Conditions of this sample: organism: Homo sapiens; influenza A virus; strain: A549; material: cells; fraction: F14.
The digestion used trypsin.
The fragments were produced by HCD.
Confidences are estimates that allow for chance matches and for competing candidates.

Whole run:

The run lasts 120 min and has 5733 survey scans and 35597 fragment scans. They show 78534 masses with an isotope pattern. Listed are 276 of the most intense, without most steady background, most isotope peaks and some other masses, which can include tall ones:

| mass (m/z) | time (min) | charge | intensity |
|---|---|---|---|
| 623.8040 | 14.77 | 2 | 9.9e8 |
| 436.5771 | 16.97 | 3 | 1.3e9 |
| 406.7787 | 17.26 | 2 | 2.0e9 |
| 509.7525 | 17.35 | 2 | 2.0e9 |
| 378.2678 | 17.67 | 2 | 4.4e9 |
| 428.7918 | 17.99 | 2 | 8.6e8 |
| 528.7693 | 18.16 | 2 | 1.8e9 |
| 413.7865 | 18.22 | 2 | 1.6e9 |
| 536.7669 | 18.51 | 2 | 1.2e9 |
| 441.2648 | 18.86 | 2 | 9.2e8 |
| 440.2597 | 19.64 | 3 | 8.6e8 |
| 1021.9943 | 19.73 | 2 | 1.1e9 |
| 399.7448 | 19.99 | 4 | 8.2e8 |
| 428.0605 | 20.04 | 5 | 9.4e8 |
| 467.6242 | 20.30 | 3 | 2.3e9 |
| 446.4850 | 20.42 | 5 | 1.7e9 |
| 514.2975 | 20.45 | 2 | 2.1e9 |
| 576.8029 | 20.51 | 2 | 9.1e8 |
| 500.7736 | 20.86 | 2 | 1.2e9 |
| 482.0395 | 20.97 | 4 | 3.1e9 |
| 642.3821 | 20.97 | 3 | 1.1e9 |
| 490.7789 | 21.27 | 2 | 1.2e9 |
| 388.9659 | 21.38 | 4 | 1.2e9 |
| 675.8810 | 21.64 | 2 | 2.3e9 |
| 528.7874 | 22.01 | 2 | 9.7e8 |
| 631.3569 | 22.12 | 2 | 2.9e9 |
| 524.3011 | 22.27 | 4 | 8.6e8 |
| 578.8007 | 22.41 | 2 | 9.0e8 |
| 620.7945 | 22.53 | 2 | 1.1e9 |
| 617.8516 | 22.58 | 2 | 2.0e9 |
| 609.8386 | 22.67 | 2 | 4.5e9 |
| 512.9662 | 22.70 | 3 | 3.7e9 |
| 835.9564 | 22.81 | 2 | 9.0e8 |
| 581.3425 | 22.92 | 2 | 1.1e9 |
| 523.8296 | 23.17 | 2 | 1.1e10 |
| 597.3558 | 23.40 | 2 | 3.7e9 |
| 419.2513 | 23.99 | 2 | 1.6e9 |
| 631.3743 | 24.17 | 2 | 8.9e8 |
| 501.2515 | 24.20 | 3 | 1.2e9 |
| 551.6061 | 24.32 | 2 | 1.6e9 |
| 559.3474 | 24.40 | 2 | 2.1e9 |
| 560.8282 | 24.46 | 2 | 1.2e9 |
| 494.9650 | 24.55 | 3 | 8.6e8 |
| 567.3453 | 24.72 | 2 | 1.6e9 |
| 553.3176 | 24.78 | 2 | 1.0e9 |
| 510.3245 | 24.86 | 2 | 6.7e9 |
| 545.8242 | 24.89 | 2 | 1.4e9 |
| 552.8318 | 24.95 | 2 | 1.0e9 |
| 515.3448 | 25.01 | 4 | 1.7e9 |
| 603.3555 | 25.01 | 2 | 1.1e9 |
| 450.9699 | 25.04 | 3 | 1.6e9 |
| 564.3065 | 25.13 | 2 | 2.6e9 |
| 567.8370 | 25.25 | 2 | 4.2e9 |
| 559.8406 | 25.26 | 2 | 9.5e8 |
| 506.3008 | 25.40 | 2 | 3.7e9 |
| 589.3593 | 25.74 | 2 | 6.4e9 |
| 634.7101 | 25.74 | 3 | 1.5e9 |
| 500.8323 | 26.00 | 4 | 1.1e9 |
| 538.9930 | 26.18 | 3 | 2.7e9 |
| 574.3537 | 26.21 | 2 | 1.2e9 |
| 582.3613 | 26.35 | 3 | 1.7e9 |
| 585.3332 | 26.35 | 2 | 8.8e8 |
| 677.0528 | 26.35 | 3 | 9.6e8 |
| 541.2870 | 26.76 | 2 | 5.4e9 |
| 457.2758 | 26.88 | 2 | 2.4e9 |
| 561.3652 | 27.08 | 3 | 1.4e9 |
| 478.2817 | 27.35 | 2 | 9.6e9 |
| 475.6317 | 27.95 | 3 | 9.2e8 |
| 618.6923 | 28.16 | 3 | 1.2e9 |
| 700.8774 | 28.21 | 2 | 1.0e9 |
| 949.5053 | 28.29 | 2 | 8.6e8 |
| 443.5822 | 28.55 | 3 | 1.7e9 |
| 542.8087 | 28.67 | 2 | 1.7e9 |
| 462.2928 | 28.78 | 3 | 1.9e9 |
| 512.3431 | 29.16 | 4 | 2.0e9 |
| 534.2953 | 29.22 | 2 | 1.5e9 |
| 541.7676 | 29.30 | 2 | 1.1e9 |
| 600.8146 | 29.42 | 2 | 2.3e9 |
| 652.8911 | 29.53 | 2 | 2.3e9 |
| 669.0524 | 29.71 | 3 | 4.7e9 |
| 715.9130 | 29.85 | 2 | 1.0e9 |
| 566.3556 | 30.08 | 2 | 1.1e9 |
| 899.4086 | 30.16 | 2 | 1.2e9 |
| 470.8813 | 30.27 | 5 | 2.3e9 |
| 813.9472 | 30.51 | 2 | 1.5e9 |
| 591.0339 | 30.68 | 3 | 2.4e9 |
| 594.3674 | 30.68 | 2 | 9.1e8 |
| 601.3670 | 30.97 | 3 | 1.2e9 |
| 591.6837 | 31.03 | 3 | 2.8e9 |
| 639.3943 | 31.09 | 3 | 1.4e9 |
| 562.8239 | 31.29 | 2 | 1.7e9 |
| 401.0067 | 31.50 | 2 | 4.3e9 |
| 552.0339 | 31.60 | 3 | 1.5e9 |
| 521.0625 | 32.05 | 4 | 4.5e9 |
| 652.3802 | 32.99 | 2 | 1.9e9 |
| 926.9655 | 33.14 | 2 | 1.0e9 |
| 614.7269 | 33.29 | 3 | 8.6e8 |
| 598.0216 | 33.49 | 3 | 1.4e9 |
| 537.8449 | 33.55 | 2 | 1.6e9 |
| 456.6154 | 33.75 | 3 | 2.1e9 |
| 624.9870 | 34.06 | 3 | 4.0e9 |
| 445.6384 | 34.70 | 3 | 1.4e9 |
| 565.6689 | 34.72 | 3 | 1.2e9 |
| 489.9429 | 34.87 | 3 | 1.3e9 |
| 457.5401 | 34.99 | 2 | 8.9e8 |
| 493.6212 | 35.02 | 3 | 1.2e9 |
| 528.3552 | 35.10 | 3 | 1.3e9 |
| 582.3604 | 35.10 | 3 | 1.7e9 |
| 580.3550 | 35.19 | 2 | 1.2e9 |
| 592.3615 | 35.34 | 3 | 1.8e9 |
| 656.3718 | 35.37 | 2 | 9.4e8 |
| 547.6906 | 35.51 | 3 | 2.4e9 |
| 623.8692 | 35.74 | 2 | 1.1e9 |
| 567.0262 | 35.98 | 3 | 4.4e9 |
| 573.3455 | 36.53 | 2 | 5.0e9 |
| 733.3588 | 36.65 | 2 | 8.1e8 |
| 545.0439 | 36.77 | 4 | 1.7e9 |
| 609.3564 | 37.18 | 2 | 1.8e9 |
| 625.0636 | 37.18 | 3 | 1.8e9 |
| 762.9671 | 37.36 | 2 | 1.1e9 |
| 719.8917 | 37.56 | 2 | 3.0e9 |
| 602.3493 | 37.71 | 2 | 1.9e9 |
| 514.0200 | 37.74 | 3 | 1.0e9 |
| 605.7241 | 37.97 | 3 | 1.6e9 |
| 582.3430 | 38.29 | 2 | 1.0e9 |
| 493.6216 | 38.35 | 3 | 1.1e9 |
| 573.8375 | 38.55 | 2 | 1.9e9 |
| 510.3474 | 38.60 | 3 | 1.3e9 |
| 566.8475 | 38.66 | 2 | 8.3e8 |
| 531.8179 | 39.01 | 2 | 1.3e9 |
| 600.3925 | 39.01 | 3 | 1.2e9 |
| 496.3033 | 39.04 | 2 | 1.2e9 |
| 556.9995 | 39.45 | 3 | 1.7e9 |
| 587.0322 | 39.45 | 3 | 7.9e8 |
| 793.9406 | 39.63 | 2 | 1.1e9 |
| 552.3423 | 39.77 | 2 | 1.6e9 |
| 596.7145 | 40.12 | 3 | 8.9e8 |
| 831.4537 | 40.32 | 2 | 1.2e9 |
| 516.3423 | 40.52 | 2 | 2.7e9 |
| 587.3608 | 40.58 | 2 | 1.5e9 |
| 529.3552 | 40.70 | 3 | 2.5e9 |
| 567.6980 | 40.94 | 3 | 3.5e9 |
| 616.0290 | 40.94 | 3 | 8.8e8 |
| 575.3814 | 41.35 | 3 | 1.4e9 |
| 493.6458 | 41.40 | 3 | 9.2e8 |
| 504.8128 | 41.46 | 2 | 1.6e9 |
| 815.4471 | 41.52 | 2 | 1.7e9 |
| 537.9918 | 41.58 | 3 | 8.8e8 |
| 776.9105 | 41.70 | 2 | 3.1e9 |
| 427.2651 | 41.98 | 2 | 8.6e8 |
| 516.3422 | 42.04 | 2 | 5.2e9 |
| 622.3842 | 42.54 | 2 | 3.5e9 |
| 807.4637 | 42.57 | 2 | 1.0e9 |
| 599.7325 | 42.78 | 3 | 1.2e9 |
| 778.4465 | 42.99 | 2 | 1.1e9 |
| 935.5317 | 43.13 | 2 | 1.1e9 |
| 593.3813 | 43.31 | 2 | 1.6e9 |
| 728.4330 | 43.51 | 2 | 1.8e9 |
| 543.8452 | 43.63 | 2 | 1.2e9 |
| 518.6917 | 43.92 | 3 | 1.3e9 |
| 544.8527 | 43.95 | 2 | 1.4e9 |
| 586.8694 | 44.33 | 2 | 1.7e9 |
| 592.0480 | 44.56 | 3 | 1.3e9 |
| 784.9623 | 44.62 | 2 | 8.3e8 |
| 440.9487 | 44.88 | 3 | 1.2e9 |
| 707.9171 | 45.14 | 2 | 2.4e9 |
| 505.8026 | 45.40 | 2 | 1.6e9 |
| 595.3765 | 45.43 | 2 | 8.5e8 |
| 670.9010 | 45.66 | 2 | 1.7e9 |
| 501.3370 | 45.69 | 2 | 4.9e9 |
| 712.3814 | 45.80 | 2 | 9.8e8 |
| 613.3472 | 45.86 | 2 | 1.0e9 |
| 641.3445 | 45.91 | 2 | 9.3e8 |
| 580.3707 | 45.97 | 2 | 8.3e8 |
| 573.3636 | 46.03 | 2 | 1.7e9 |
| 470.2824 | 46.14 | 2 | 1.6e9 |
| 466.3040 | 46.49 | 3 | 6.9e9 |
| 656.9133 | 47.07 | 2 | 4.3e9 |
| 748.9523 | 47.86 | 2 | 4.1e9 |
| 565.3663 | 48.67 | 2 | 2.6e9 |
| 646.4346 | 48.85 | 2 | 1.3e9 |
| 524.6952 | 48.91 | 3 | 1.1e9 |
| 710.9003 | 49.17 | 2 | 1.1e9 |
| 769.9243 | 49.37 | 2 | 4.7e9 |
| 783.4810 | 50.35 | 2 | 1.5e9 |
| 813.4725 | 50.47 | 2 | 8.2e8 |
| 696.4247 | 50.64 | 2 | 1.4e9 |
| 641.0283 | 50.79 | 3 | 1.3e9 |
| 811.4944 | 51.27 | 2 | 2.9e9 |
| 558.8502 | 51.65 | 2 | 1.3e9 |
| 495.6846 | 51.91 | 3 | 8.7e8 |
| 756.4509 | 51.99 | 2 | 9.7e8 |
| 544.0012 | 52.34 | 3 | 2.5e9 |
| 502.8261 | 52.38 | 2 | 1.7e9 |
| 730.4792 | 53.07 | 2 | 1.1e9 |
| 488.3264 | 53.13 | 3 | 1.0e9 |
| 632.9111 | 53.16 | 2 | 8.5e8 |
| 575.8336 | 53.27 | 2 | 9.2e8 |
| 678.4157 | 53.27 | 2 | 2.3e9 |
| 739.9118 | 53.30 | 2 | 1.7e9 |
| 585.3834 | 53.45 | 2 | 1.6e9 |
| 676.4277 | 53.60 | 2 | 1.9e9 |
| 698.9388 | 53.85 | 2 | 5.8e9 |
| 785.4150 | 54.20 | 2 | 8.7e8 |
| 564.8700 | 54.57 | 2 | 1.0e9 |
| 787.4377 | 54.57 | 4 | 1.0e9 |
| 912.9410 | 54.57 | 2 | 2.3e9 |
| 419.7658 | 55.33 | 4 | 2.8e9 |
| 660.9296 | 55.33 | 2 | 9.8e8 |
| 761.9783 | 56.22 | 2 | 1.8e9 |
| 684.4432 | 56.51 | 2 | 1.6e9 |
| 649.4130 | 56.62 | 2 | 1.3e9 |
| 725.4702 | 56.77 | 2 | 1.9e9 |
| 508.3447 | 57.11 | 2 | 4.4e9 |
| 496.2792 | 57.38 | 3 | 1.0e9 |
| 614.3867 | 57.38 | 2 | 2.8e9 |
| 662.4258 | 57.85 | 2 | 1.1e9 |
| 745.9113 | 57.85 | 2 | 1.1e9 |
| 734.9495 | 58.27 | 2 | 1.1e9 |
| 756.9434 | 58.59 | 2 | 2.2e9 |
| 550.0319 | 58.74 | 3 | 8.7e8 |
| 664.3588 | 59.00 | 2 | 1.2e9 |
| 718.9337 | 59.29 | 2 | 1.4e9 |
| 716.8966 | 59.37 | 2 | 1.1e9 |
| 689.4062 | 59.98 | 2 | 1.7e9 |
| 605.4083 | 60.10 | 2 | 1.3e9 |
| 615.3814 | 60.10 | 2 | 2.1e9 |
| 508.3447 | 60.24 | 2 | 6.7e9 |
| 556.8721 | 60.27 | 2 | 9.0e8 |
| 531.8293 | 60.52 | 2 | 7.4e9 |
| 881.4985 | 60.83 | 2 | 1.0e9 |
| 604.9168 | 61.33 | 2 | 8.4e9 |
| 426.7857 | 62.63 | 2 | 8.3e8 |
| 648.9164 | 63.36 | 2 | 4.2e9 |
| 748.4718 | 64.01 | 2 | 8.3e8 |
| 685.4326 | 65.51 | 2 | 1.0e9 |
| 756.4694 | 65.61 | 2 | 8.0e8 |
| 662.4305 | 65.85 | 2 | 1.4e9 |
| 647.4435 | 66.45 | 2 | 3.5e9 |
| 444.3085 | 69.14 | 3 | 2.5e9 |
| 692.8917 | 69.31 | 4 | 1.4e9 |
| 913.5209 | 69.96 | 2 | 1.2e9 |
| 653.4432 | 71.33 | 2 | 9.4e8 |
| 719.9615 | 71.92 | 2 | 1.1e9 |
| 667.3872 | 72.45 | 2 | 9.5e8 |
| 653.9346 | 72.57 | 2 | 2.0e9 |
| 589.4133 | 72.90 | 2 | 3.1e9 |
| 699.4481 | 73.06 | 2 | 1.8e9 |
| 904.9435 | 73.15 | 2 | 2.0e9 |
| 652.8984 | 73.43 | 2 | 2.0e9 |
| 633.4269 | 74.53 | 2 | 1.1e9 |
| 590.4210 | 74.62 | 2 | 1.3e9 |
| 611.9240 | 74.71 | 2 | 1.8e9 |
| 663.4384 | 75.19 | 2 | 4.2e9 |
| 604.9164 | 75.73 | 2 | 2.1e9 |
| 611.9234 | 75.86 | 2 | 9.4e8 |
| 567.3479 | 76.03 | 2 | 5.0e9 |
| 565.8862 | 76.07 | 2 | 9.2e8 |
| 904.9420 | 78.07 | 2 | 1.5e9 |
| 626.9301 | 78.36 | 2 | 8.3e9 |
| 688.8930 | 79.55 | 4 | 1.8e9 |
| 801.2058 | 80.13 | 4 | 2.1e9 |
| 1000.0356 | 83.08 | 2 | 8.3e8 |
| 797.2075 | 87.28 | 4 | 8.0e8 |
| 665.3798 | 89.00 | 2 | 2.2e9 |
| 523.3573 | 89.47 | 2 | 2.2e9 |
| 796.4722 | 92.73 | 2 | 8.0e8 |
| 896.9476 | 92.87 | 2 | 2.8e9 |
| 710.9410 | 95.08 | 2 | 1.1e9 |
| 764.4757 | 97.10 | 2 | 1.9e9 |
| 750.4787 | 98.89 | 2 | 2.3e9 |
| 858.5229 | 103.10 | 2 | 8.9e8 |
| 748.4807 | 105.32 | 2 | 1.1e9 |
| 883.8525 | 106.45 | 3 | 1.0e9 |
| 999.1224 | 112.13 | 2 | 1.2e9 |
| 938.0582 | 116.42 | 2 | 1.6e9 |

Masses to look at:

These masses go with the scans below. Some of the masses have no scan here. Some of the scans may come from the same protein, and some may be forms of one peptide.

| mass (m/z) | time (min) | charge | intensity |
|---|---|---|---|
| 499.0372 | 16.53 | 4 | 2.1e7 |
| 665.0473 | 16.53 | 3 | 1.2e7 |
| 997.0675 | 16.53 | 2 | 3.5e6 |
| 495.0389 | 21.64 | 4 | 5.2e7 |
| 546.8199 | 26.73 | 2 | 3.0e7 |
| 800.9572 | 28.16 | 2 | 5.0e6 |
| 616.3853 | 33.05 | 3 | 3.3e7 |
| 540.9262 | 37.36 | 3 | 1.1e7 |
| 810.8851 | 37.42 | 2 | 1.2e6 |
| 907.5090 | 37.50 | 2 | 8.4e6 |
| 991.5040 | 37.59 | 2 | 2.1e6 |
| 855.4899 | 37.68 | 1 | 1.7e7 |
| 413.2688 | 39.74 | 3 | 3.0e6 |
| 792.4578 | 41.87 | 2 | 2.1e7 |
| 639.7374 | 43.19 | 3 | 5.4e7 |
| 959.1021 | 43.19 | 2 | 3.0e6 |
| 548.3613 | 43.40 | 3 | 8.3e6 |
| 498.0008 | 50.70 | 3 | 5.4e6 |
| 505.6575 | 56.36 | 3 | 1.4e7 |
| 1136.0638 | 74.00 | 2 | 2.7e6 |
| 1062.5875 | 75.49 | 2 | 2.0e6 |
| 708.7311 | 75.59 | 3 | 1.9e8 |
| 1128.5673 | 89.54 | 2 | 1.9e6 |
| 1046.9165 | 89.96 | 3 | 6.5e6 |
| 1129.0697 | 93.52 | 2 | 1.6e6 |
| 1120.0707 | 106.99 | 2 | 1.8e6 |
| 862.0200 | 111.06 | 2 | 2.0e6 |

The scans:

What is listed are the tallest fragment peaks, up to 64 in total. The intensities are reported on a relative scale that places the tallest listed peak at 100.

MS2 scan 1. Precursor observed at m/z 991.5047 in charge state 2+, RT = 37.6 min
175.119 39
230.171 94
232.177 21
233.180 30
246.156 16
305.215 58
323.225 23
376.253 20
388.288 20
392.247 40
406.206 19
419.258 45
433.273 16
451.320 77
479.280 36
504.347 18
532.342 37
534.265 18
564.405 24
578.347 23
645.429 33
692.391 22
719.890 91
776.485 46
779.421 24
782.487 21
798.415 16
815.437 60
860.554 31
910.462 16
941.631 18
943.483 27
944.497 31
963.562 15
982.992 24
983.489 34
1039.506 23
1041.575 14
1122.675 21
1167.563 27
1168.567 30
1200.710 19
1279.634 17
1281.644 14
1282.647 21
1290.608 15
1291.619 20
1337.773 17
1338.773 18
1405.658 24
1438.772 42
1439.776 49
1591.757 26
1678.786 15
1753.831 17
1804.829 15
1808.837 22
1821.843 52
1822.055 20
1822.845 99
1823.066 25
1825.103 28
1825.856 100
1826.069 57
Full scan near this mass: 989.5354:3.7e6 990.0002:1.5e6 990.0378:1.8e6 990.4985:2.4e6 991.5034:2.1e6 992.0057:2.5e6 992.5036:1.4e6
Putative peptide: (tmtpro)-SSVNSMEQPALQGSSR
Confidence in the match: 99%
Next best: nothing close
Peak annotations:
815.437	y8
305.215	intact tag
392.247	b1
175.119	y1
479.280	b2
983.489	parent-NH3++ iso1
1168.567	b8 iso1
1167.563	b8
779.421	b5
982.992	parent-NH3++
578.347	b3
1039.506	b7
692.391	b4
1291.619	y12 iso1
406.206	y4
534.265	y5
910.462	b6
798.415	y8-NH3
1290.608	y12

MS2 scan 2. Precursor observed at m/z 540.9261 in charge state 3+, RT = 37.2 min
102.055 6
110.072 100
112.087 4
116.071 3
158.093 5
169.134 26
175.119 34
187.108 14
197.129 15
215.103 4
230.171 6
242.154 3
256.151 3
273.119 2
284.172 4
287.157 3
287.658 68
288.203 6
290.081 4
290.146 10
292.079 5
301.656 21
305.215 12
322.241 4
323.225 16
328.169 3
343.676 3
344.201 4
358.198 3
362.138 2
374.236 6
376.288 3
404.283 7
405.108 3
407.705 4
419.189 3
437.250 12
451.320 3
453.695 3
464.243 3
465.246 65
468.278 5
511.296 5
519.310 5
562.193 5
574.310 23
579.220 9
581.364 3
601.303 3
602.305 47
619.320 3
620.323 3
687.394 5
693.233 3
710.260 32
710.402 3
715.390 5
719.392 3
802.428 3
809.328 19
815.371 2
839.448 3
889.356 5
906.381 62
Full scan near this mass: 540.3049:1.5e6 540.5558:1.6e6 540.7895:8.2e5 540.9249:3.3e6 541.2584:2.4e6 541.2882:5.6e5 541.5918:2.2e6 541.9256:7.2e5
Putative peptide: (tmtpro)-C(cam)HLPVMC(cam)EDR
Confidence in the match: 99%
Next best: nothing close
Peak annotations:
110.072	imm. H
465.246	b1
906.381	y7
602.305	b2
175.119	y1
710.260	y5
169.134	int PV-CO
574.310	a2
301.656	b2++
809.328	y6
197.129	int PV
437.250	a1
305.215	intact tag
290.146	y2
579.220	y4
102.055	imm. E
292.079	int MC(cam)
687.394	a3
158.093	y1-NH3
562.193	y4-NH3
889.356	y7-NH3
715.390	b3
290.081	int C(cam)E
112.087	imm. R-NH3
405.108	int C(cam)ED
693.233	y5-NH3
419.189	y3
328.169	int PVM
453.695	y7++
358.198	b3++
273.119	y2-NH3

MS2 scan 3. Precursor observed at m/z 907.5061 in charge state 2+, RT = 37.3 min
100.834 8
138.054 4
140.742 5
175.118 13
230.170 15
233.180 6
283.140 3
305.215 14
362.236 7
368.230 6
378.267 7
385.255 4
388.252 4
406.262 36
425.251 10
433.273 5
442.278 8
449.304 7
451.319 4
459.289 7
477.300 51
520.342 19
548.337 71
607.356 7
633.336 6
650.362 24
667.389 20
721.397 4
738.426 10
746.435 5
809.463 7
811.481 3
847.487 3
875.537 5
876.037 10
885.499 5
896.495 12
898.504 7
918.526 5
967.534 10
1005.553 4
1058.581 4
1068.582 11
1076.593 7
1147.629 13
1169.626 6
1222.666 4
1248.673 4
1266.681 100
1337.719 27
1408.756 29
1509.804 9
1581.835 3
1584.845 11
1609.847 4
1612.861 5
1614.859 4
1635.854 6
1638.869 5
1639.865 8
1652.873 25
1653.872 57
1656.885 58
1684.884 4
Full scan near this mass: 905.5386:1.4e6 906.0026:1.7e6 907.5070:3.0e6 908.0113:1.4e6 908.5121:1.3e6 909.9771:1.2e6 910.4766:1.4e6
Putative peptide: (tmtpro)-TAAPTTASAAPQGPLR
Confidence in the match: 99%
Next best: nothing close
Peak annotations:
1266.681	y13
548.337	b3
477.300	b2
406.262	b1
1408.756	y15
1337.719	y14
650.362	y6-NH3
667.389	y6
520.342	a3
305.215	intact tag
175.118	y1
1147.629	b10
896.495	y9
1068.582	y11
967.534	y10
425.251	y4-NH3
738.426	y7
442.278	y4
809.463	y8
459.289	b2-H2O
449.304	a2
898.504	parent-H2O++
1076.593	b9
378.267	a1
368.230	y3-NH3
1169.626	y12
918.526	b7
746.435	b5
1005.553	b8
1248.673	y13-H2O
1058.581	b9-H2O
385.255	y3
721.397	y7-NH3
847.487	b6
283.140	int PQG

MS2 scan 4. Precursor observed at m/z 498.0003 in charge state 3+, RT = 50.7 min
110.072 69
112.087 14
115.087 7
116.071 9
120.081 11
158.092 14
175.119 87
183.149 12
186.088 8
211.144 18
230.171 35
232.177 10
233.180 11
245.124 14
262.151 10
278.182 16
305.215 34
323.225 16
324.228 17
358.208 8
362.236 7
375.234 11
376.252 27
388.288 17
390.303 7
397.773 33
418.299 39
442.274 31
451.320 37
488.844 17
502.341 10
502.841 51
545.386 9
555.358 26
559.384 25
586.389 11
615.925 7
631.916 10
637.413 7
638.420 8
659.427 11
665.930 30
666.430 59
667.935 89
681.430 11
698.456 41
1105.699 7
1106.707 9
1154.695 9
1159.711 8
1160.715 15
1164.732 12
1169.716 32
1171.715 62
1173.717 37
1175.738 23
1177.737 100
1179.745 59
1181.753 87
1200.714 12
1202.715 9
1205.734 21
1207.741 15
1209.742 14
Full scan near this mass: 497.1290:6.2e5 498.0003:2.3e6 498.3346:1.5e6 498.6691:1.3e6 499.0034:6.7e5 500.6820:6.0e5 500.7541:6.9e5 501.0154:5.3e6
Putative peptide: (tmtpro)-GK(tmtpro)PLILSR
Confidence in the match: 99%
Next best: nothing close
Peak annotations:
175.119	y1
502.841	b4++
698.456	y6
305.215	intact tag
397.773	b2++
559.384	b5++
324.228	int PLI
158.092	y1-NH3
112.087	imm. R-NH3
245.124	y2-NH3
375.234	y3
681.430	y6-NH3
262.151	y2
358.208	y3-NH3
615.925	b6++
362.236	b1

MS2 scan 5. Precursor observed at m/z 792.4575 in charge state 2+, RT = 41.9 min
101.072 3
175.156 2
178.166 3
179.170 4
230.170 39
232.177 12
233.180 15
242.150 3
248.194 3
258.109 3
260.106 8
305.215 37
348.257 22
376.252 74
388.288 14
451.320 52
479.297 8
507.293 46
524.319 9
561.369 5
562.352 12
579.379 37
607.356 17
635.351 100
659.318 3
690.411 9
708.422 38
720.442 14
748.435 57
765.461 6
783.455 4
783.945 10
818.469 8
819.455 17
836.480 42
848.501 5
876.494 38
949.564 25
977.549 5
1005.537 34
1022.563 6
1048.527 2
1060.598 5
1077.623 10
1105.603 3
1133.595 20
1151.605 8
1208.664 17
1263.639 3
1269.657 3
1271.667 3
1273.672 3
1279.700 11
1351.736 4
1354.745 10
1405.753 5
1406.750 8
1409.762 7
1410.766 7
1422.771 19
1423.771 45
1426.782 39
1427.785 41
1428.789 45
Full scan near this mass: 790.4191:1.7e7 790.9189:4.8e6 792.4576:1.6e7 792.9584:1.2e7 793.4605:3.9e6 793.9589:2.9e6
Putative peptide: (tmtpro)-AMQIQEQK(tmtpro)
Confidence in the match: 99%
Next best: nothing close
Peak annotations:
635.351	b3
376.252	b1
748.435	b4
451.320	y1
507.293	b2
836.480	y4
708.422	y3
876.494	b5
305.215	intact tag
579.379	y2
1005.537	b6
949.564	y5
348.257	a1
1133.595	b7
819.455	y4-NH3
1208.664	y7
607.356	a3
720.442	a4
562.352	y2-NH3
783.945	parent-NH3++
1077.623	y6
690.411	y3-H2O
818.469	y4-H2O
260.106	int MQ
479.297	a2
1060.598	y6-NH3
848.501	a5
561.369	y2-H2O
783.455	parent-H2O++
1105.603	a7
258.109	int QE
242.150	int QI
101.072	imm. Q

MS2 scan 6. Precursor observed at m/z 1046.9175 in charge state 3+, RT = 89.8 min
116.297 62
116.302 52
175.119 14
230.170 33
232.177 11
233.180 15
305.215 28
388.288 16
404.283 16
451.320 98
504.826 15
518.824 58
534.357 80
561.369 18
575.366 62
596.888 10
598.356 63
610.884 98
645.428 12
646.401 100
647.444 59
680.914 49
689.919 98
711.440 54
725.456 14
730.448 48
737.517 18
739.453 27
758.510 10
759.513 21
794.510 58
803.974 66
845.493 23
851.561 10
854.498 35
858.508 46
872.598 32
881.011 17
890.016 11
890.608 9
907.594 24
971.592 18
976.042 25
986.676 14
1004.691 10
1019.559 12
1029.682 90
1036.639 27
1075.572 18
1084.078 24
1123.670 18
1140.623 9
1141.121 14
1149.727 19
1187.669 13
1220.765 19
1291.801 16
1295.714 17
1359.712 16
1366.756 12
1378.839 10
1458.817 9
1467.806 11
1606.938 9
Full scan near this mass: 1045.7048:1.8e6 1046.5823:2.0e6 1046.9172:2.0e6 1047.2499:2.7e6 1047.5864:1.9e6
Putative peptide: (tmtpro)-K(tmtpro)NGQLAASVETAGDSELFLM(ox)K(tmtpro) at M+1
Confidence in the match: 99%
Next best: nothing close
Peak annotations:
646.401	b7++
451.320	y1
689.919	b8++
610.884	b6++
534.357	y2-CH4SO
803.974	b10++
598.356	y2
575.366	b5++
647.444	y3-CH4SO
794.510	y4-CH4SO
518.824	b4++
711.440	y3
680.914	b8-H2O++
730.448	b9-H2O++
858.508	y4
854.498	b11++
305.215	intact tag
739.453	b9++
1036.639	b4
976.042	b14++
1084.078	b16++
907.594	y5-CH4SO
845.493	b11-H2O++
1149.727	b5
1220.765	b6
1123.670	y7-CH4SO
737.517	b1
1075.572	b16-NH3++
971.592	y5
1295.714	y9-CH4SO
881.011	b12-H2O++
1359.712	y9
1291.801	b7
1141.121	b17++ iso1
1187.669	y7
1366.756	y10-CH4SO
1019.559	b15++
1467.806	y11-CH4SO
890.016	b12++
851.561	b2
1378.839	b8
1606.938	b10
1140.623	b17++

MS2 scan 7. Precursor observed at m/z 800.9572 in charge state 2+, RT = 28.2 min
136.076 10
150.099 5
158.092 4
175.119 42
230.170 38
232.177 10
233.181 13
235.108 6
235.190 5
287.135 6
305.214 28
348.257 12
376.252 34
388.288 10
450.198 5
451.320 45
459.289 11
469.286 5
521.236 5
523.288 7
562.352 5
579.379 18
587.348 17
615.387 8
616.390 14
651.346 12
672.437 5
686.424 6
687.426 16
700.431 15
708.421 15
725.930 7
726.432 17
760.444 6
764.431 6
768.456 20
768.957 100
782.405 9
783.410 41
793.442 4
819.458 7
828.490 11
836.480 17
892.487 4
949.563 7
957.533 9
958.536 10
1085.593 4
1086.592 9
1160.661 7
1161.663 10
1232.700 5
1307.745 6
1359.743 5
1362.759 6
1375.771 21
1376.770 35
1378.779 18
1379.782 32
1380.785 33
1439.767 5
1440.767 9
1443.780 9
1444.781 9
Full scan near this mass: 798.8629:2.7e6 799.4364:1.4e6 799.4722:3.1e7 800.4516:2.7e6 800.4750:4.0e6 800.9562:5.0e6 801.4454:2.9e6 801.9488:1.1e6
Putative peptide: (tmtpro)-AM(ox)QIQEQK(tmtpro) at M+1
Confidence in the match: 99%
Next best: nothing close
Peak annotations:
768.957	parent-CH4SO++ iso1
451.320	y1
376.252	b1
305.214	intact tag
768.456	parent-CH4SO++
579.379	y2
587.348	b3-CH4SO
836.480	y4
708.421	y3
700.431	b4-CH4SO
348.257	a1
651.346	b3
459.289	b2-CH4SO
828.490	b5-CH4SO
1161.663	y7-CH4SO iso1
958.536	b6-CH4SO iso1
957.533	b6-CH4SO
1086.592	b7-CH4SO iso1
819.458	y4-NH3
949.563	y5
523.288	b2
1160.661	y7-CH4SO
764.431	b4
562.352	y2-NH3
1085.593	b7-CH4SO
892.487	b5

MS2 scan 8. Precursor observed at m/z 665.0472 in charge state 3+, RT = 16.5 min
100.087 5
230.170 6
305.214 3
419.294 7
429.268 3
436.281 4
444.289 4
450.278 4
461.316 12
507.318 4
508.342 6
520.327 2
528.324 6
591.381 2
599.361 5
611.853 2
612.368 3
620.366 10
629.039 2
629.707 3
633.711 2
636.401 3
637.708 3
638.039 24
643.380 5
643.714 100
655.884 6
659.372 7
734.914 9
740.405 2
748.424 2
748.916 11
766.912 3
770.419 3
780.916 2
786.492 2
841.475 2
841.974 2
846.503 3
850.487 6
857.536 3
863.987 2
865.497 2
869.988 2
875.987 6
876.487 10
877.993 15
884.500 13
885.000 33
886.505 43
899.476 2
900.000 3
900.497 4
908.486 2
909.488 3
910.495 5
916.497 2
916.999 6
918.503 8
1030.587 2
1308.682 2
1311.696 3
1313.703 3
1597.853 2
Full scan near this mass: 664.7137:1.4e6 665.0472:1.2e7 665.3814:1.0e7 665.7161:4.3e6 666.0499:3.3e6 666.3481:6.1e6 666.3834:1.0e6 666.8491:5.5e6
Putative peptide: (tmtpro)-RPAGGRPSPSAM(ox)GK(tmtpro)
Confidence in the match: 90%
Next best: nothing close
Peak annotations:
643.714	parent-CH4SO+++
461.316	b1
734.914	y13-CH4SO++
659.372	parent-NH3+++
508.342	y2
910.495	y6
450.278	b6++
305.214	intact tag
846.503	y6-CH4SO
766.912	y13++
591.381	y3-CH4SO
1030.587	y8-CH4SO

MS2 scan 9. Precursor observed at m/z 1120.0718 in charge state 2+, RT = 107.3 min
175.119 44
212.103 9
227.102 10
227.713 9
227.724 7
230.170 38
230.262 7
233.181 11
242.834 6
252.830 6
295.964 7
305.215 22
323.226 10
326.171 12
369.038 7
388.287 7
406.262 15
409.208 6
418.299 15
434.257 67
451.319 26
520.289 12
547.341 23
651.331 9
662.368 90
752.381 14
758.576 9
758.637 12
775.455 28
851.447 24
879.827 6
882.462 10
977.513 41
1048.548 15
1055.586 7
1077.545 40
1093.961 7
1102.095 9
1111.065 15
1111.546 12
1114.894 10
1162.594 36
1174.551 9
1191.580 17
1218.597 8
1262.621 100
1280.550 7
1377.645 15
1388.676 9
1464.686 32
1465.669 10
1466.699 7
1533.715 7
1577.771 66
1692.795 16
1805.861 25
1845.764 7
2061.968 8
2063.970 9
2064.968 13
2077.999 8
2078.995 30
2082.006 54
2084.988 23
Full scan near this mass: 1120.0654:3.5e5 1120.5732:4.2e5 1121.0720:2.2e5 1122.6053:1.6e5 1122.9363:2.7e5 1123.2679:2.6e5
Putative peptide: (tmtpro)-ELDLSDANPEVTMTMLR
Confidence in the match: 99%
Next best: nothing close
Peak annotations:
1262.621	y11
662.368	b3
434.257	b1
1577.771	y14
175.119	y1
977.513	b6
1077.545	y9
1162.594	b8
1464.686	y13
775.455	b4
1805.861	y16
851.447	y7
547.341	b2
305.215	intact tag
1191.580	y10
1692.795	y15
1111.065	parent-H2O++
1377.645	y12
1048.548	b7
406.262	a1
752.381	y6
326.171	int PEV
1111.546	parent-NH3++
520.289	y4
227.102	int PE
651.331	y5
1174.551	y10-NH3
212.103	int NP
1388.676	b10

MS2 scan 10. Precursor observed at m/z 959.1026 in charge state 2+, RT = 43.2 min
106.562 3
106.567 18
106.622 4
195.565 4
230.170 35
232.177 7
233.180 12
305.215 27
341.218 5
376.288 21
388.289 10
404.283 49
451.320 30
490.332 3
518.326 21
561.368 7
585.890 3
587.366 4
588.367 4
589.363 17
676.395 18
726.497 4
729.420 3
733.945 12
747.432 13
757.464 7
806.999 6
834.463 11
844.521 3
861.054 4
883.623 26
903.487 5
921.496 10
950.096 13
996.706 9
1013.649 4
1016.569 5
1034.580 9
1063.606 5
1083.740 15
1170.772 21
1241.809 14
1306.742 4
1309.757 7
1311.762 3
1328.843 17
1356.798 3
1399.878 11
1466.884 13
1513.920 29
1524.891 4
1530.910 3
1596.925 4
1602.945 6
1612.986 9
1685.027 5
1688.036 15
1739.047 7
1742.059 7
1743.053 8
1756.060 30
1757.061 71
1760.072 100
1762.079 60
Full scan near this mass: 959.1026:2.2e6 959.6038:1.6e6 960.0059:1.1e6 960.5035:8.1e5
Putative peptide: (tmtpro)-VNASASSLK(tmtpro)K(tmtpro)
Confidence in the match: 99%
Next best: nothing close
Peak annotations:
404.283	b1
451.320	y1
1513.920	y9
305.215	intact tag
883.623	y2
376.288	a1
1170.772	y5
518.326	b2
676.395	b4
589.363	b3
1328.843	y7
1083.740	y4
1241.809	y6
950.096	parent-H2O++
1466.884	b9
747.432	b5
733.945	b9++
1399.878	y8
834.463	b6
921.496	b7
996.706	y3
1034.580	b8
757.464	y9++
561.368	a3
1016.569	b8-H2O
903.487	b7-H2O
729.420	b5-H2O
490.332	a2
585.890	y5++

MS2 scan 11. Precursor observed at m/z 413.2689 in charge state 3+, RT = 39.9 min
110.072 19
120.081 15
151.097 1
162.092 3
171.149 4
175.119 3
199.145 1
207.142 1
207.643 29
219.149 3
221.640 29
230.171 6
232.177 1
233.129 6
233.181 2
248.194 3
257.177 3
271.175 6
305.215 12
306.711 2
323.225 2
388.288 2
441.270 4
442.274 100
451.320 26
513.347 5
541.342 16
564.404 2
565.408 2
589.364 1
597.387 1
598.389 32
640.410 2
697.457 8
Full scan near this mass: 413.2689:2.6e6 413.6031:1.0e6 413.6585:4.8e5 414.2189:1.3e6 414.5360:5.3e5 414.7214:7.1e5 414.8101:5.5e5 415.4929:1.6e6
Putative peptide: unassigned

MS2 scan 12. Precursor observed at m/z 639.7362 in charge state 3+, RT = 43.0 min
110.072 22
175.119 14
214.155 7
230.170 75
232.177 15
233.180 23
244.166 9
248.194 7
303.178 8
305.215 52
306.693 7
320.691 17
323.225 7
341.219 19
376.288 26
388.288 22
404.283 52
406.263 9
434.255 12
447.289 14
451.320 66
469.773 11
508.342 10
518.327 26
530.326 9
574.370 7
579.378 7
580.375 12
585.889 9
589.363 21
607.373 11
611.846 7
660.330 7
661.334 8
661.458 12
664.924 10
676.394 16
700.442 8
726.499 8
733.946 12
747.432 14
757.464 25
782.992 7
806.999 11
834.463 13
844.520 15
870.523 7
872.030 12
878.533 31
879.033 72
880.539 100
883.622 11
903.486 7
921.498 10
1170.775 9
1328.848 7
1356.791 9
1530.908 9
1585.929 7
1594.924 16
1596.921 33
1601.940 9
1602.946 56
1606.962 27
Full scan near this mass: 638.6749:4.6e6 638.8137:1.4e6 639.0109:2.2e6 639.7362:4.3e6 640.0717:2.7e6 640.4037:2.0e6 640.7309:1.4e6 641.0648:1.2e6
Same neutral mass as scan 10, at another charge and at about the same time. Recurring here: scan 10's b7, b9++, y1, y2, y5, y5++, y7 and y9++.
Putative peptide: (tmtpro)-VNASASSLK(tmtpro)K(tmtpro)
Confidence in the match: 99%
Next best: nothing close
Peak annotations:
451.320	y1
404.283	b1
305.215	intact tag
518.327	b2
376.288	a1
757.464	y9++
589.363	b3
676.394	b4
747.432	b5
834.463	b6
733.946	b9++
883.622	y2
664.924	y7++
921.498	b7
585.889	y5++
1170.775	y5
700.442	y8++
903.486	b7-H2O
1328.848	y7

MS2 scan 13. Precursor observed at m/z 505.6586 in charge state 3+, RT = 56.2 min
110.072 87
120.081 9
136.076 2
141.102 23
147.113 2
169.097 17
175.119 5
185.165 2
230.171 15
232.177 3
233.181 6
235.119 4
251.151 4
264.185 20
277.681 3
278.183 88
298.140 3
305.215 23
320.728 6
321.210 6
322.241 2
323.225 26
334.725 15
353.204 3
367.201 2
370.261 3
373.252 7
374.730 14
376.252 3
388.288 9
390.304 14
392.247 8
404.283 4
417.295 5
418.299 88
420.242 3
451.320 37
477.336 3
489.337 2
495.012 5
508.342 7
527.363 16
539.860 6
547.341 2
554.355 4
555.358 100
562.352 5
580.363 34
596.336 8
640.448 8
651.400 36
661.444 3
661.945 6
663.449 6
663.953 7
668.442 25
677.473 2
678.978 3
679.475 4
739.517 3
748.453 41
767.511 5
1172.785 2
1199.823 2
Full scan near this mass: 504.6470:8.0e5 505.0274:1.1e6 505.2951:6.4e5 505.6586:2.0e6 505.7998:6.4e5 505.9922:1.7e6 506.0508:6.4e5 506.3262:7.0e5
Putative peptide: (tmtpro)-LHLVPAEK(tmtpro)
Confidence in the match: 99%
Next best: nothing close
Peak annotations:
555.358	b2
418.299	b1
278.183	b2++
110.072	imm. H
748.453	y4
451.320	y1
651.400	y3
580.363	y2
668.442	b3
141.102	int PA-CO
305.215	intact tag
169.097	int PA
527.363	a2
334.725	b3++
374.730	y4++
390.304	a1
640.448	a3
767.511	b4
562.352	y2-H2O
251.151	int HL
298.140	int PAE
739.517	a4

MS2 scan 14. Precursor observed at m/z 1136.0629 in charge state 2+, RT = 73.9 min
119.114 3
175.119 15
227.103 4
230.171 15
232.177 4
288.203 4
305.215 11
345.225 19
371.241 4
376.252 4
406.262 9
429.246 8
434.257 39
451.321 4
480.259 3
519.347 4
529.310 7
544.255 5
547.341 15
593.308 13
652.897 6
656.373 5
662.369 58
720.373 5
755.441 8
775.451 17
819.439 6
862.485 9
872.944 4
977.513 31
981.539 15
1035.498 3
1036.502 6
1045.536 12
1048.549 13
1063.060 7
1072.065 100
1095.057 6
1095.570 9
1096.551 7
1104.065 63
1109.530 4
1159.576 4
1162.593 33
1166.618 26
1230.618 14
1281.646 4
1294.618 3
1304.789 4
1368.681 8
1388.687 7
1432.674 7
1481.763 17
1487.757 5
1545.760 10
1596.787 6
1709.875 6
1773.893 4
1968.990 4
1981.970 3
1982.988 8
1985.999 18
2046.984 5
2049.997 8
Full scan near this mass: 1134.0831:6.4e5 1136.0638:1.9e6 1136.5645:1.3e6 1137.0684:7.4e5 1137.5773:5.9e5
Relative to scan 9, this peptide measures about 31.98 Da heavier. Shared peaks include that scan's b2, b3, b4, b6, b7, b8, b10 and y1. Shifted by that mass: that scan's y9 to 1109.530, y11 to 1294.618.
Putative peptide: (tmtpro)-ELDLSDANPEVTM(ox)TM(ox)LR
Confidence in the match: 99%
Next best: nothing close
Peak annotations:
1104.065	parent-CH4SO++
662.369	b3
434.257	b1
1162.593	b8
977.513	b6
775.451	b4
175.119	y1
547.341	b2
1230.618	y11-CH4SO
1048.549	b7
1045.536	y9-CH4SO
305.215	intact tag
1545.760	y14-CH4SO
406.262	a1
862.485	b5
1432.674	y13-CH4SO
1388.687	b10
819.439	y7-CH4SO
1487.757	b11
720.373	y6-CH4SO
288.203	y2
371.241	y3-CH4SO
1109.530	y9
1159.576	y10-CH4SO
519.347	a2
1294.618	y11

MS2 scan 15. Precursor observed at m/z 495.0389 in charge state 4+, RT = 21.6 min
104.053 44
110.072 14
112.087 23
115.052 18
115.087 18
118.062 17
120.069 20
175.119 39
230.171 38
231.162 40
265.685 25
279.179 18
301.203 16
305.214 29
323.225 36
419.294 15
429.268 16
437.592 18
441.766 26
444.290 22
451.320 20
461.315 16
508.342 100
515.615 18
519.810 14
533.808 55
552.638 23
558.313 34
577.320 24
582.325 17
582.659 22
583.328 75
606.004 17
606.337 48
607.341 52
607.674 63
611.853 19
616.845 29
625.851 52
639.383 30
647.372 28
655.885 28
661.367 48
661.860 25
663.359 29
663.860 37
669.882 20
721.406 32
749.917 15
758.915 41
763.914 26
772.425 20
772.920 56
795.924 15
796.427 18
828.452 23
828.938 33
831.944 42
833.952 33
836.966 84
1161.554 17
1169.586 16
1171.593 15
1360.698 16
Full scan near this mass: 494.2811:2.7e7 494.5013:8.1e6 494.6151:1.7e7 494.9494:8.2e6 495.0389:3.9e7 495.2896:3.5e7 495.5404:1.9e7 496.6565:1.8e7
Against scan 8, this peptide measures about 15.99 Da lighter. Recurring here: scan 8's b1 and y2. Shifted by that mass, divided by the ion's charge: that scan's y13++ to 758.915.
Putative peptide: (tmtpro)-RPAGGRPSPSAMGK(tmtpro)
Confidence in the match: 90%
Next best: nothing close
Peak annotations:
508.342	y2
533.808	b8-NH3++
625.851	b10-NH3++
661.367	b11-NH3++
104.053	imm. M
758.915	y13++
231.162	b1++
639.383	y3
305.214	intact tag
763.914	b13++
441.766	b6-NH3++
112.087	imm. R-NH3
451.320	y1
669.882	b11++
461.315	b1
749.917	y13-H2O++

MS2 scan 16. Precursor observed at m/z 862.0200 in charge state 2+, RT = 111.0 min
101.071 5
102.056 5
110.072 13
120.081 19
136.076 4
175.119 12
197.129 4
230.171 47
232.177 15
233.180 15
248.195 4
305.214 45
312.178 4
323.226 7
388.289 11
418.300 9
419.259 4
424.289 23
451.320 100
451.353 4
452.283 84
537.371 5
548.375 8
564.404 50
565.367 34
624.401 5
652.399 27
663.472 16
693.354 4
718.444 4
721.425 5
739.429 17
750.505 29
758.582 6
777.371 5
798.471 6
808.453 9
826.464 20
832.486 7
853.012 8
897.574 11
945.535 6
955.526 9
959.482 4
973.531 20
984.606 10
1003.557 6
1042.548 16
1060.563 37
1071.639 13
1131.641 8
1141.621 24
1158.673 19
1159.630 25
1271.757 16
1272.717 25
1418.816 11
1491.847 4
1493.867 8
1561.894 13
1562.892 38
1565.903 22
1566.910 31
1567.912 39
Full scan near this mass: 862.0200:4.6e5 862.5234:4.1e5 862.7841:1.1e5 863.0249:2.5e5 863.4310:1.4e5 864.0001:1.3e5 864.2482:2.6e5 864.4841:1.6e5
Putative peptide: (tmtpro)-FLSSSFSVLK(tmtpro)
Confidence in the match: 99%
Next best: nothing close
Peak annotations:
451.320	y1
452.283	b1
564.404	y2
305.214	intact tag
1060.563	b7
565.367	b2
750.505	y4
652.399	b3
1159.630	b8
1272.717	b9
1141.621	b8-H2O
424.289	a1
973.531	b6
826.464	b5
120.081	imm. F
1158.673	y8
739.429	b4
663.472	y3
1271.757	y9
1042.548	b7-H2O
1071.639	y7
897.574	y5
984.606	y6
955.526	b6-H2O
808.453	b5-H2O
853.012	parent-H2O++
1131.641	a8
945.535	a6
798.471	a5
721.425	b4-H2O
537.371	a2
624.401	a3

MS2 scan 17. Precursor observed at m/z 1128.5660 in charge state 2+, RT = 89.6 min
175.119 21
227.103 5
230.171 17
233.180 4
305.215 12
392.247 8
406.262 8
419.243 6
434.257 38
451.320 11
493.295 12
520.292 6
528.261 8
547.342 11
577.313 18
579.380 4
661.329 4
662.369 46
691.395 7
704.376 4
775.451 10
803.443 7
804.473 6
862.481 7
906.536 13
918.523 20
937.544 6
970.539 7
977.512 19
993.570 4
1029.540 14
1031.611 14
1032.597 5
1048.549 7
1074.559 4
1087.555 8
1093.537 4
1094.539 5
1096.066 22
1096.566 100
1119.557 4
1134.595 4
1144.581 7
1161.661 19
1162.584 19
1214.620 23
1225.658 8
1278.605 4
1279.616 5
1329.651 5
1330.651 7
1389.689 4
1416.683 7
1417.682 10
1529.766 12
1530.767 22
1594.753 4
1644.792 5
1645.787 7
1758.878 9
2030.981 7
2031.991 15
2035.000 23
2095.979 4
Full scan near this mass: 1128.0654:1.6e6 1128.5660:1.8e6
Putative peptide: (tmtpro)-ELDLSDANPEVTM(ox)TMLR at M+1
Confidence in the match: 98%
Next best: nothing close
Peak annotations:
1096.566	parent-CH4SO++ iso1
662.369	b3
434.257	b1
1214.620	y11-CH4SO
1096.066	parent-CH4SO++
1530.767	y14-CH4SO iso1
175.119	y1
977.512	b6
1162.584	b8
1029.540	y9-CH4SO
1529.766	y14-CH4SO
305.215	intact tag
547.342	b2
775.451	b4
1417.682	y13-CH4SO iso1
406.262	a1
803.443	y7-CH4SO
1416.683	y13-CH4SO
1048.549	b7
1645.787	y15-CH4SO iso1
1330.651	y12-CH4SO iso1
1144.581	b8-H2O
862.481	b5
520.292	y4
419.243	y3
1094.539	y9 iso1
1644.792	y15-CH4SO
1329.651	y12-CH4SO
1093.537	y9
704.376	y6-CH4SO
1134.595	a8
1119.557	parent-NH3++

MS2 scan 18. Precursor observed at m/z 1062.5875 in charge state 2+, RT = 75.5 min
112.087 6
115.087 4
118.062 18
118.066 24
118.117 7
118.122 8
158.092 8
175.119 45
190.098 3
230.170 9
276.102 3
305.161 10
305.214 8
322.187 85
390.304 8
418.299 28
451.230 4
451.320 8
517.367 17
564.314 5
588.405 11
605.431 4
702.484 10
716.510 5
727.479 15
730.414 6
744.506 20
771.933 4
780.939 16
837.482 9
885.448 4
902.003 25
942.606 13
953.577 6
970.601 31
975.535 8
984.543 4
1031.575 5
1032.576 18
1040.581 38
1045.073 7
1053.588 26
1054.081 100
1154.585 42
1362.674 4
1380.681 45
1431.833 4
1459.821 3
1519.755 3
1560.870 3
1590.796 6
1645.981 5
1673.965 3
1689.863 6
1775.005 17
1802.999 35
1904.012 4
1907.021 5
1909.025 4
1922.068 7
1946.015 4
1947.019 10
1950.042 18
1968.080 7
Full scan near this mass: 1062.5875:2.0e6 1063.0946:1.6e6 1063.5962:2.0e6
Putative peptide: (tmtpro)-LVARPEPATGYTLEFR
Confidence in the match: 90%
Next best: nothing close
Peak annotations:
1054.081	parent-NH3++
322.187	y2
175.119	y1
1380.681	y12
1154.585	y10
1802.999	b14
970.601	b6
418.299	b1
1053.588	parent-H2O++
902.003	b14++
744.506	b4
1775.005	a14
517.367	b2
780.939	b12++
727.479	b4-NH3
942.606	a6
588.405	b3
305.161	y2-NH3
837.482	b13++
305.214	intact tag
158.092	y1-NH3
390.304	a1
975.535	b15++
730.414	b11++
953.577	b6-NH3
1590.796	y14-NH3
1689.863	y15-NH3
112.087	imm. R-NH3
716.510	a4
564.314	y4
771.933	b12-H2O++
885.448	y7
1431.833	a11
451.230	y3
1362.674	y12-H2O
1673.965	b13
1519.755	y13-NH3
1560.870	b12
1459.821	b11

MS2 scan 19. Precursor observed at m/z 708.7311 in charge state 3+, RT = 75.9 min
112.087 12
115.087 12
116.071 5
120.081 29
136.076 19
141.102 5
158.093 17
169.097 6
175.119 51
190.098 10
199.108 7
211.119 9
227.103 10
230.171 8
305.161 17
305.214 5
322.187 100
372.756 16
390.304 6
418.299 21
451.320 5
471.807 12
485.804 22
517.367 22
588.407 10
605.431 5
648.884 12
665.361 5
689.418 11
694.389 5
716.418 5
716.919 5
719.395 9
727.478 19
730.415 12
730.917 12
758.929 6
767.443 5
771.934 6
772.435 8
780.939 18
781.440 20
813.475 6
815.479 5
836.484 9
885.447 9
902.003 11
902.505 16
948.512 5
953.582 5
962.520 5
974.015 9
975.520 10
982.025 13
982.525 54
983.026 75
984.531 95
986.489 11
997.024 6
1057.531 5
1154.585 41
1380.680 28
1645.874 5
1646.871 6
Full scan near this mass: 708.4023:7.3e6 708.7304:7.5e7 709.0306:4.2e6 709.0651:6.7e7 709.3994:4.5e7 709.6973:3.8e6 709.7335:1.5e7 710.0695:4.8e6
Same neutral mass as scan 18, in a different charge state and at about the same time. Shared peaks include that scan's b11++, b12++, b14++, y1, y2, y7, y10 and y12.
Putative peptide: (tmtpro)-LVARPEPATGYTLEFR
Confidence in the match: 99%
Next best: nothing close
Peak annotations:
322.187	y2
175.119	y1
1154.585	y10
120.081	imm. F
1380.680	y12
485.804	b6++
517.367	b2
418.299	b1
781.440	b12++ iso1
136.076	imm. Y
727.478	b4-NH3
780.939	b12++
305.161	y2-NH3
158.093	y1-NH3
902.505	b14++ iso1
372.756	b4++
648.884	b10++
112.087	imm. R-NH3
730.917	b11++ iso1
730.415	b11++
902.003	b14++
986.489	y8
227.103	int PE
588.407	b3
885.447	y7
772.435	b12-H2O++ iso1
199.108	int PE-CO
771.934	b12-H2O++
390.304	a1
169.097	int PA
953.582	b6-NH3
141.102	int PA-CO
665.361	y5
305.214	intact tag
1057.531	y9

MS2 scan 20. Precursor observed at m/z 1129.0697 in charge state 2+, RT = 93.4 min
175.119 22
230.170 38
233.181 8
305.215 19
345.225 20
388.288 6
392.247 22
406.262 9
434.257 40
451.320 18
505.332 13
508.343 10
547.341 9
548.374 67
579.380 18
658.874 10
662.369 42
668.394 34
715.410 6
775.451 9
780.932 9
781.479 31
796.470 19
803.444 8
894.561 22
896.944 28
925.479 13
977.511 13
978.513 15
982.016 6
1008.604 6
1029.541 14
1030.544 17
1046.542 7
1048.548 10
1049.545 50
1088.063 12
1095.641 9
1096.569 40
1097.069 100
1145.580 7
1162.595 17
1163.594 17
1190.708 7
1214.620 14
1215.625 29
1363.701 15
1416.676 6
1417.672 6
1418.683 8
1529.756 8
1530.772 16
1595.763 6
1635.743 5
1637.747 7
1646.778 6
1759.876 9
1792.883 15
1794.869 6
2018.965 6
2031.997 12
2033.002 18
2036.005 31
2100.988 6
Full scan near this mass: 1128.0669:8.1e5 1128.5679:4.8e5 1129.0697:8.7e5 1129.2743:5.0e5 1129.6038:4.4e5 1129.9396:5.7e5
Putative peptide: (tmtpro)-ELDLSDANPEVTMTM(ox)LR at M+2
Confidence in the match: 55%
Next best: (tmtpro)-ELDLSDANPEVTM(ox)TMLR at M+2 (45%)
The peaks do not settle the modification site.
Peak annotations, taking the likeliest candidate:
1049.545	b7 iso1
662.369	b3
434.257	b1
1215.625	y11-CH4SO iso1
175.119	y1
305.215	intact tag
1163.594	b8 iso1
1162.595	b8
1030.544	b7-H2O
1530.772	y14-CH4SO iso1
978.513	b6 iso1
1214.620	y11-CH4SO
1029.541	y9-CH4SO
977.511	b6
1048.548	b7
775.451	b4
547.341	b2
406.262	a1
1529.756	y14-CH4SO
803.444	y7-CH4SO
1418.683	y13-CH4SO iso2
1417.672	y13-CH4SO iso1
1416.676	y13-CH4SO

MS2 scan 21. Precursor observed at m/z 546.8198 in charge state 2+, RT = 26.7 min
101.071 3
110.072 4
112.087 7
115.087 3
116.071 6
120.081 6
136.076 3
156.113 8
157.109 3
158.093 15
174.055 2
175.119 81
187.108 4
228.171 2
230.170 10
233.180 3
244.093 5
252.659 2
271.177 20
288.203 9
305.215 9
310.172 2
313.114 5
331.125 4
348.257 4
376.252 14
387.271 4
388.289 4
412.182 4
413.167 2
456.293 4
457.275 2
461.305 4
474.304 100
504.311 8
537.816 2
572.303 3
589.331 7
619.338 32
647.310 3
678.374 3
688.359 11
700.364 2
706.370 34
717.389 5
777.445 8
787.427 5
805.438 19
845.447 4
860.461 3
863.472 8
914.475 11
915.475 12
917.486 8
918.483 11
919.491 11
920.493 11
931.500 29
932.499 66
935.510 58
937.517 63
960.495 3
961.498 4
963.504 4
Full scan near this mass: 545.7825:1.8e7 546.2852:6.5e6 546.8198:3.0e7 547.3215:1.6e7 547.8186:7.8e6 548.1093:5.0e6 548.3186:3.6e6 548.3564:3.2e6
Putative peptide: (tmtpro)-AQDSVLR
Confidence in the match: 99%
Next best: nothing close
Peak annotations:
474.304	y4
175.119	y1
706.370	b4
619.338	b3
271.177	y2-NH3
805.438	b5
158.093	y1-NH3
376.252	b1
688.359	b4-H2O
305.215	intact tag
288.203	y2
504.311	b2
777.445	a5
112.087	imm. R-NH3
589.331	y5
717.389	y6
787.427	b5-H2O
313.114	int QDS-H2O
244.093	int QD
187.108	int SV
456.293	y4-H2O
348.257	a1
387.271	y3
331.125	int QDS
678.374	a4
101.071	imm. Q
572.303	y5-NH3
157.109	y1-H2O
457.275	y4-NH3
700.364	y6-NH3
537.816	parent-H2O++

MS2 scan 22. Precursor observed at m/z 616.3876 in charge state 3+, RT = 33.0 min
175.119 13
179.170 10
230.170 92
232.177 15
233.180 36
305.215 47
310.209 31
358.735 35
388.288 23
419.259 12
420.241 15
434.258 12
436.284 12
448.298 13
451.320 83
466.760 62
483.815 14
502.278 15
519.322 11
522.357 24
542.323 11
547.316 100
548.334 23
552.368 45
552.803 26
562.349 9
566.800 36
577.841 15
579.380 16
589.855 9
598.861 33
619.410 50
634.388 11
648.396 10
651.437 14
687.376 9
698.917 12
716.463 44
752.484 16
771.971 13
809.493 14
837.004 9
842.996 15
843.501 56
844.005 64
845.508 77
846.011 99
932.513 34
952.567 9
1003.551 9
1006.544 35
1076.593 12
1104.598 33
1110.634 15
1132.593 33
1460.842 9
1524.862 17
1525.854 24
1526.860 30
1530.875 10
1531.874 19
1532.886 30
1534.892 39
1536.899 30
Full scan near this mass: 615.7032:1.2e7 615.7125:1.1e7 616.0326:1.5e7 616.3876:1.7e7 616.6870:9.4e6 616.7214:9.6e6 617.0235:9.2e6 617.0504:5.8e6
Putative peptide: (tmtpro)-K(tmtpro)SAATSLEK(tmtpro)
Confidence in the match: 65%
Next best: none of these (35%)
Peak annotations:
451.320	y1
305.215	intact tag
1110.634	y8
483.815	b4++
448.298	b3++
698.917	b8++
952.567	y6
562.349	y2-H2O

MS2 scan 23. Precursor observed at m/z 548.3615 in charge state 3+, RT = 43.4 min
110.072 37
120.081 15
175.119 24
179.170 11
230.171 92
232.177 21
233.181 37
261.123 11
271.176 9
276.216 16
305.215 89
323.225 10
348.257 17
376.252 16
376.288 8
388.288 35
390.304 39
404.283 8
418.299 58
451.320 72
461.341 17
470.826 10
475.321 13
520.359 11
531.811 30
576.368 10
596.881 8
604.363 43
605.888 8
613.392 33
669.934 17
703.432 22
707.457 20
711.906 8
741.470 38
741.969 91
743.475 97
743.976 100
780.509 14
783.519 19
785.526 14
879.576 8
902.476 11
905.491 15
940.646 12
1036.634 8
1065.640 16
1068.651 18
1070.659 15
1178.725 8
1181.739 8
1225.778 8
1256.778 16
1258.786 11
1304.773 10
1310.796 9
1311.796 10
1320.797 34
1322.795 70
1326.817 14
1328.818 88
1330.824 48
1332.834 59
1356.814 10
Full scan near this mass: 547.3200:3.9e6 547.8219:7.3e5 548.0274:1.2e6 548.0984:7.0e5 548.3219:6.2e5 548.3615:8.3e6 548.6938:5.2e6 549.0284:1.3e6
Putative peptide: (tmtpro)-IGEVGK(tmtpro)K(tmtpro)
Confidence in the match: 95%
Next best: nothing close
Peak annotations:
305.215	intact tag
451.320	y1
418.299	b1
604.363	b3
390.304	a1
613.392	y6++
703.432	b4
475.321	b2
940.646	y3
520.359	y4++
576.368	a3
470.826	y3++
1225.778	y6
596.881	b6++

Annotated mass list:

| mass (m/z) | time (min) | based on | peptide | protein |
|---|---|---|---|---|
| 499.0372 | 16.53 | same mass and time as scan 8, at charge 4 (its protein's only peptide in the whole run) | (tmtpro)-RPAGGRPSPSAM(ox)GK(tmtpro) | LARP4B (rests on one peptide) |
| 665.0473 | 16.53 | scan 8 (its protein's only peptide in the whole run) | (tmtpro)-RPAGGRPSPSAM(ox)GK(tmtpro) | LARP4B (rests on one peptide) |
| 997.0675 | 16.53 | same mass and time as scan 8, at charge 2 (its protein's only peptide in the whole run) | (tmtpro)-RPAGGRPSPSAM(ox)GK(tmtpro) | LARP4B (rests on one peptide) |
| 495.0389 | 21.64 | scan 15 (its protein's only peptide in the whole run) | (tmtpro)-RPAGGRPSPSAMGK(tmtpro) | LARP4B (rests on one peptide) |
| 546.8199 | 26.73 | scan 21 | (tmtpro)-AQDSVLR | SMC4 |
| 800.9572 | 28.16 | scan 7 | (tmtpro)-AM(ox)QIQEQK(tmtpro) at M+1 | SMC4 |
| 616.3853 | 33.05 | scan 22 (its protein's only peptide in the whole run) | (tmtpro)-K(tmtpro)SAATSLEK(tmtpro) (uncertain) | TTN, if the peptide is right (rests on one peptide) |
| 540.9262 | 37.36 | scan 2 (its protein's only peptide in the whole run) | (tmtpro)-C(cam)HLPVMC(cam)EDR | NHP2 (rests on one peptide) |
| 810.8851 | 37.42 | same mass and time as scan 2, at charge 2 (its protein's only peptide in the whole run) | (tmtpro)-C(cam)HLPVMC(cam)EDR | NHP2 (rests on one peptide) |
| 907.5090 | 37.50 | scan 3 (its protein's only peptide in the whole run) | (tmtpro)-TAAPTTASAAPQGPLR | EP400 (rests on one peptide) |
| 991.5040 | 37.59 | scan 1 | (tmtpro)-SSVNSMEQPALQGSSR | KANSL1 |
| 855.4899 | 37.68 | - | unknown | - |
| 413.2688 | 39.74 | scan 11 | unknown | - |
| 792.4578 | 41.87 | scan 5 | (tmtpro)-AMQIQEQK(tmtpro) | SMC4 |
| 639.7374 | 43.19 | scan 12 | (tmtpro)-VNASASSLK(tmtpro)K(tmtpro) | FSCN1 |
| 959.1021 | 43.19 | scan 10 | (tmtpro)-VNASASSLK(tmtpro)K(tmtpro) | FSCN1 |
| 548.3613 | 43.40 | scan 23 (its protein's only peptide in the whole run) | (tmtpro)-IGEVGK(tmtpro)K(tmtpro) | TBC1D9B (rests on one peptide) |
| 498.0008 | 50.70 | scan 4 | (tmtpro)-GK(tmtpro)PLILSR | MGA |
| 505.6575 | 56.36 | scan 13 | (tmtpro)-LHLVPAEK(tmtpro) | MGA |
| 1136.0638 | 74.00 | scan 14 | (tmtpro)-ELDLSDANPEVTM(ox)TM(ox)LR | ANKFY1 |
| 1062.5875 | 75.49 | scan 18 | (tmtpro)-LVARPEPATGYTLEFR | FSCN1 |
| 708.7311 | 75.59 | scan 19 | (tmtpro)-LVARPEPATGYTLEFR | FSCN1 |
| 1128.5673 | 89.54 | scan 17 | (tmtpro)-ELDLSDANPEVTM(ox)TMLR at M+1 | ANKFY1 |
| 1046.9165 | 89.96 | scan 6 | (tmtpro)-K(tmtpro)NGQLAASVETAGDSELFLM(ox)K(tmtpro) at M+1 | FSCN1 |
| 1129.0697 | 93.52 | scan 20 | (tmtpro)-ELDLSDANPEVTMTM(ox)LR at M+2 (site uncertain) | ANKFY1 |
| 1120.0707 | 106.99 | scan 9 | (tmtpro)-ELDLSDANPEVTMTMLR | ANKFY1 |
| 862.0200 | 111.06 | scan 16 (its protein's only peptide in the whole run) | (tmtpro)-FLSSSFSVLK(tmtpro) | ZNF507 (rests on one peptide) |

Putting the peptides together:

- Scans 4 and 13: 2 peptides of MAX gene-associated protein (MGA, Q8IWI9). These scans cover residues 204-211 and 2568-2575 of its 3065 residues.
- Scans 5, 7 and 21: 2 peptides of Structural maintenance of chromosomes protein 4 (SMC4, Q9NTJ3). These scans cover residues 790-797 and 937-943 of its 1288 residues.
- Scans 6, 10, 12, 18 and 19: 3 peptides of Fascin (FSCN1, Q16658). These scans cover residues 33-42, 202-217 and 359-379 of its 493 residues.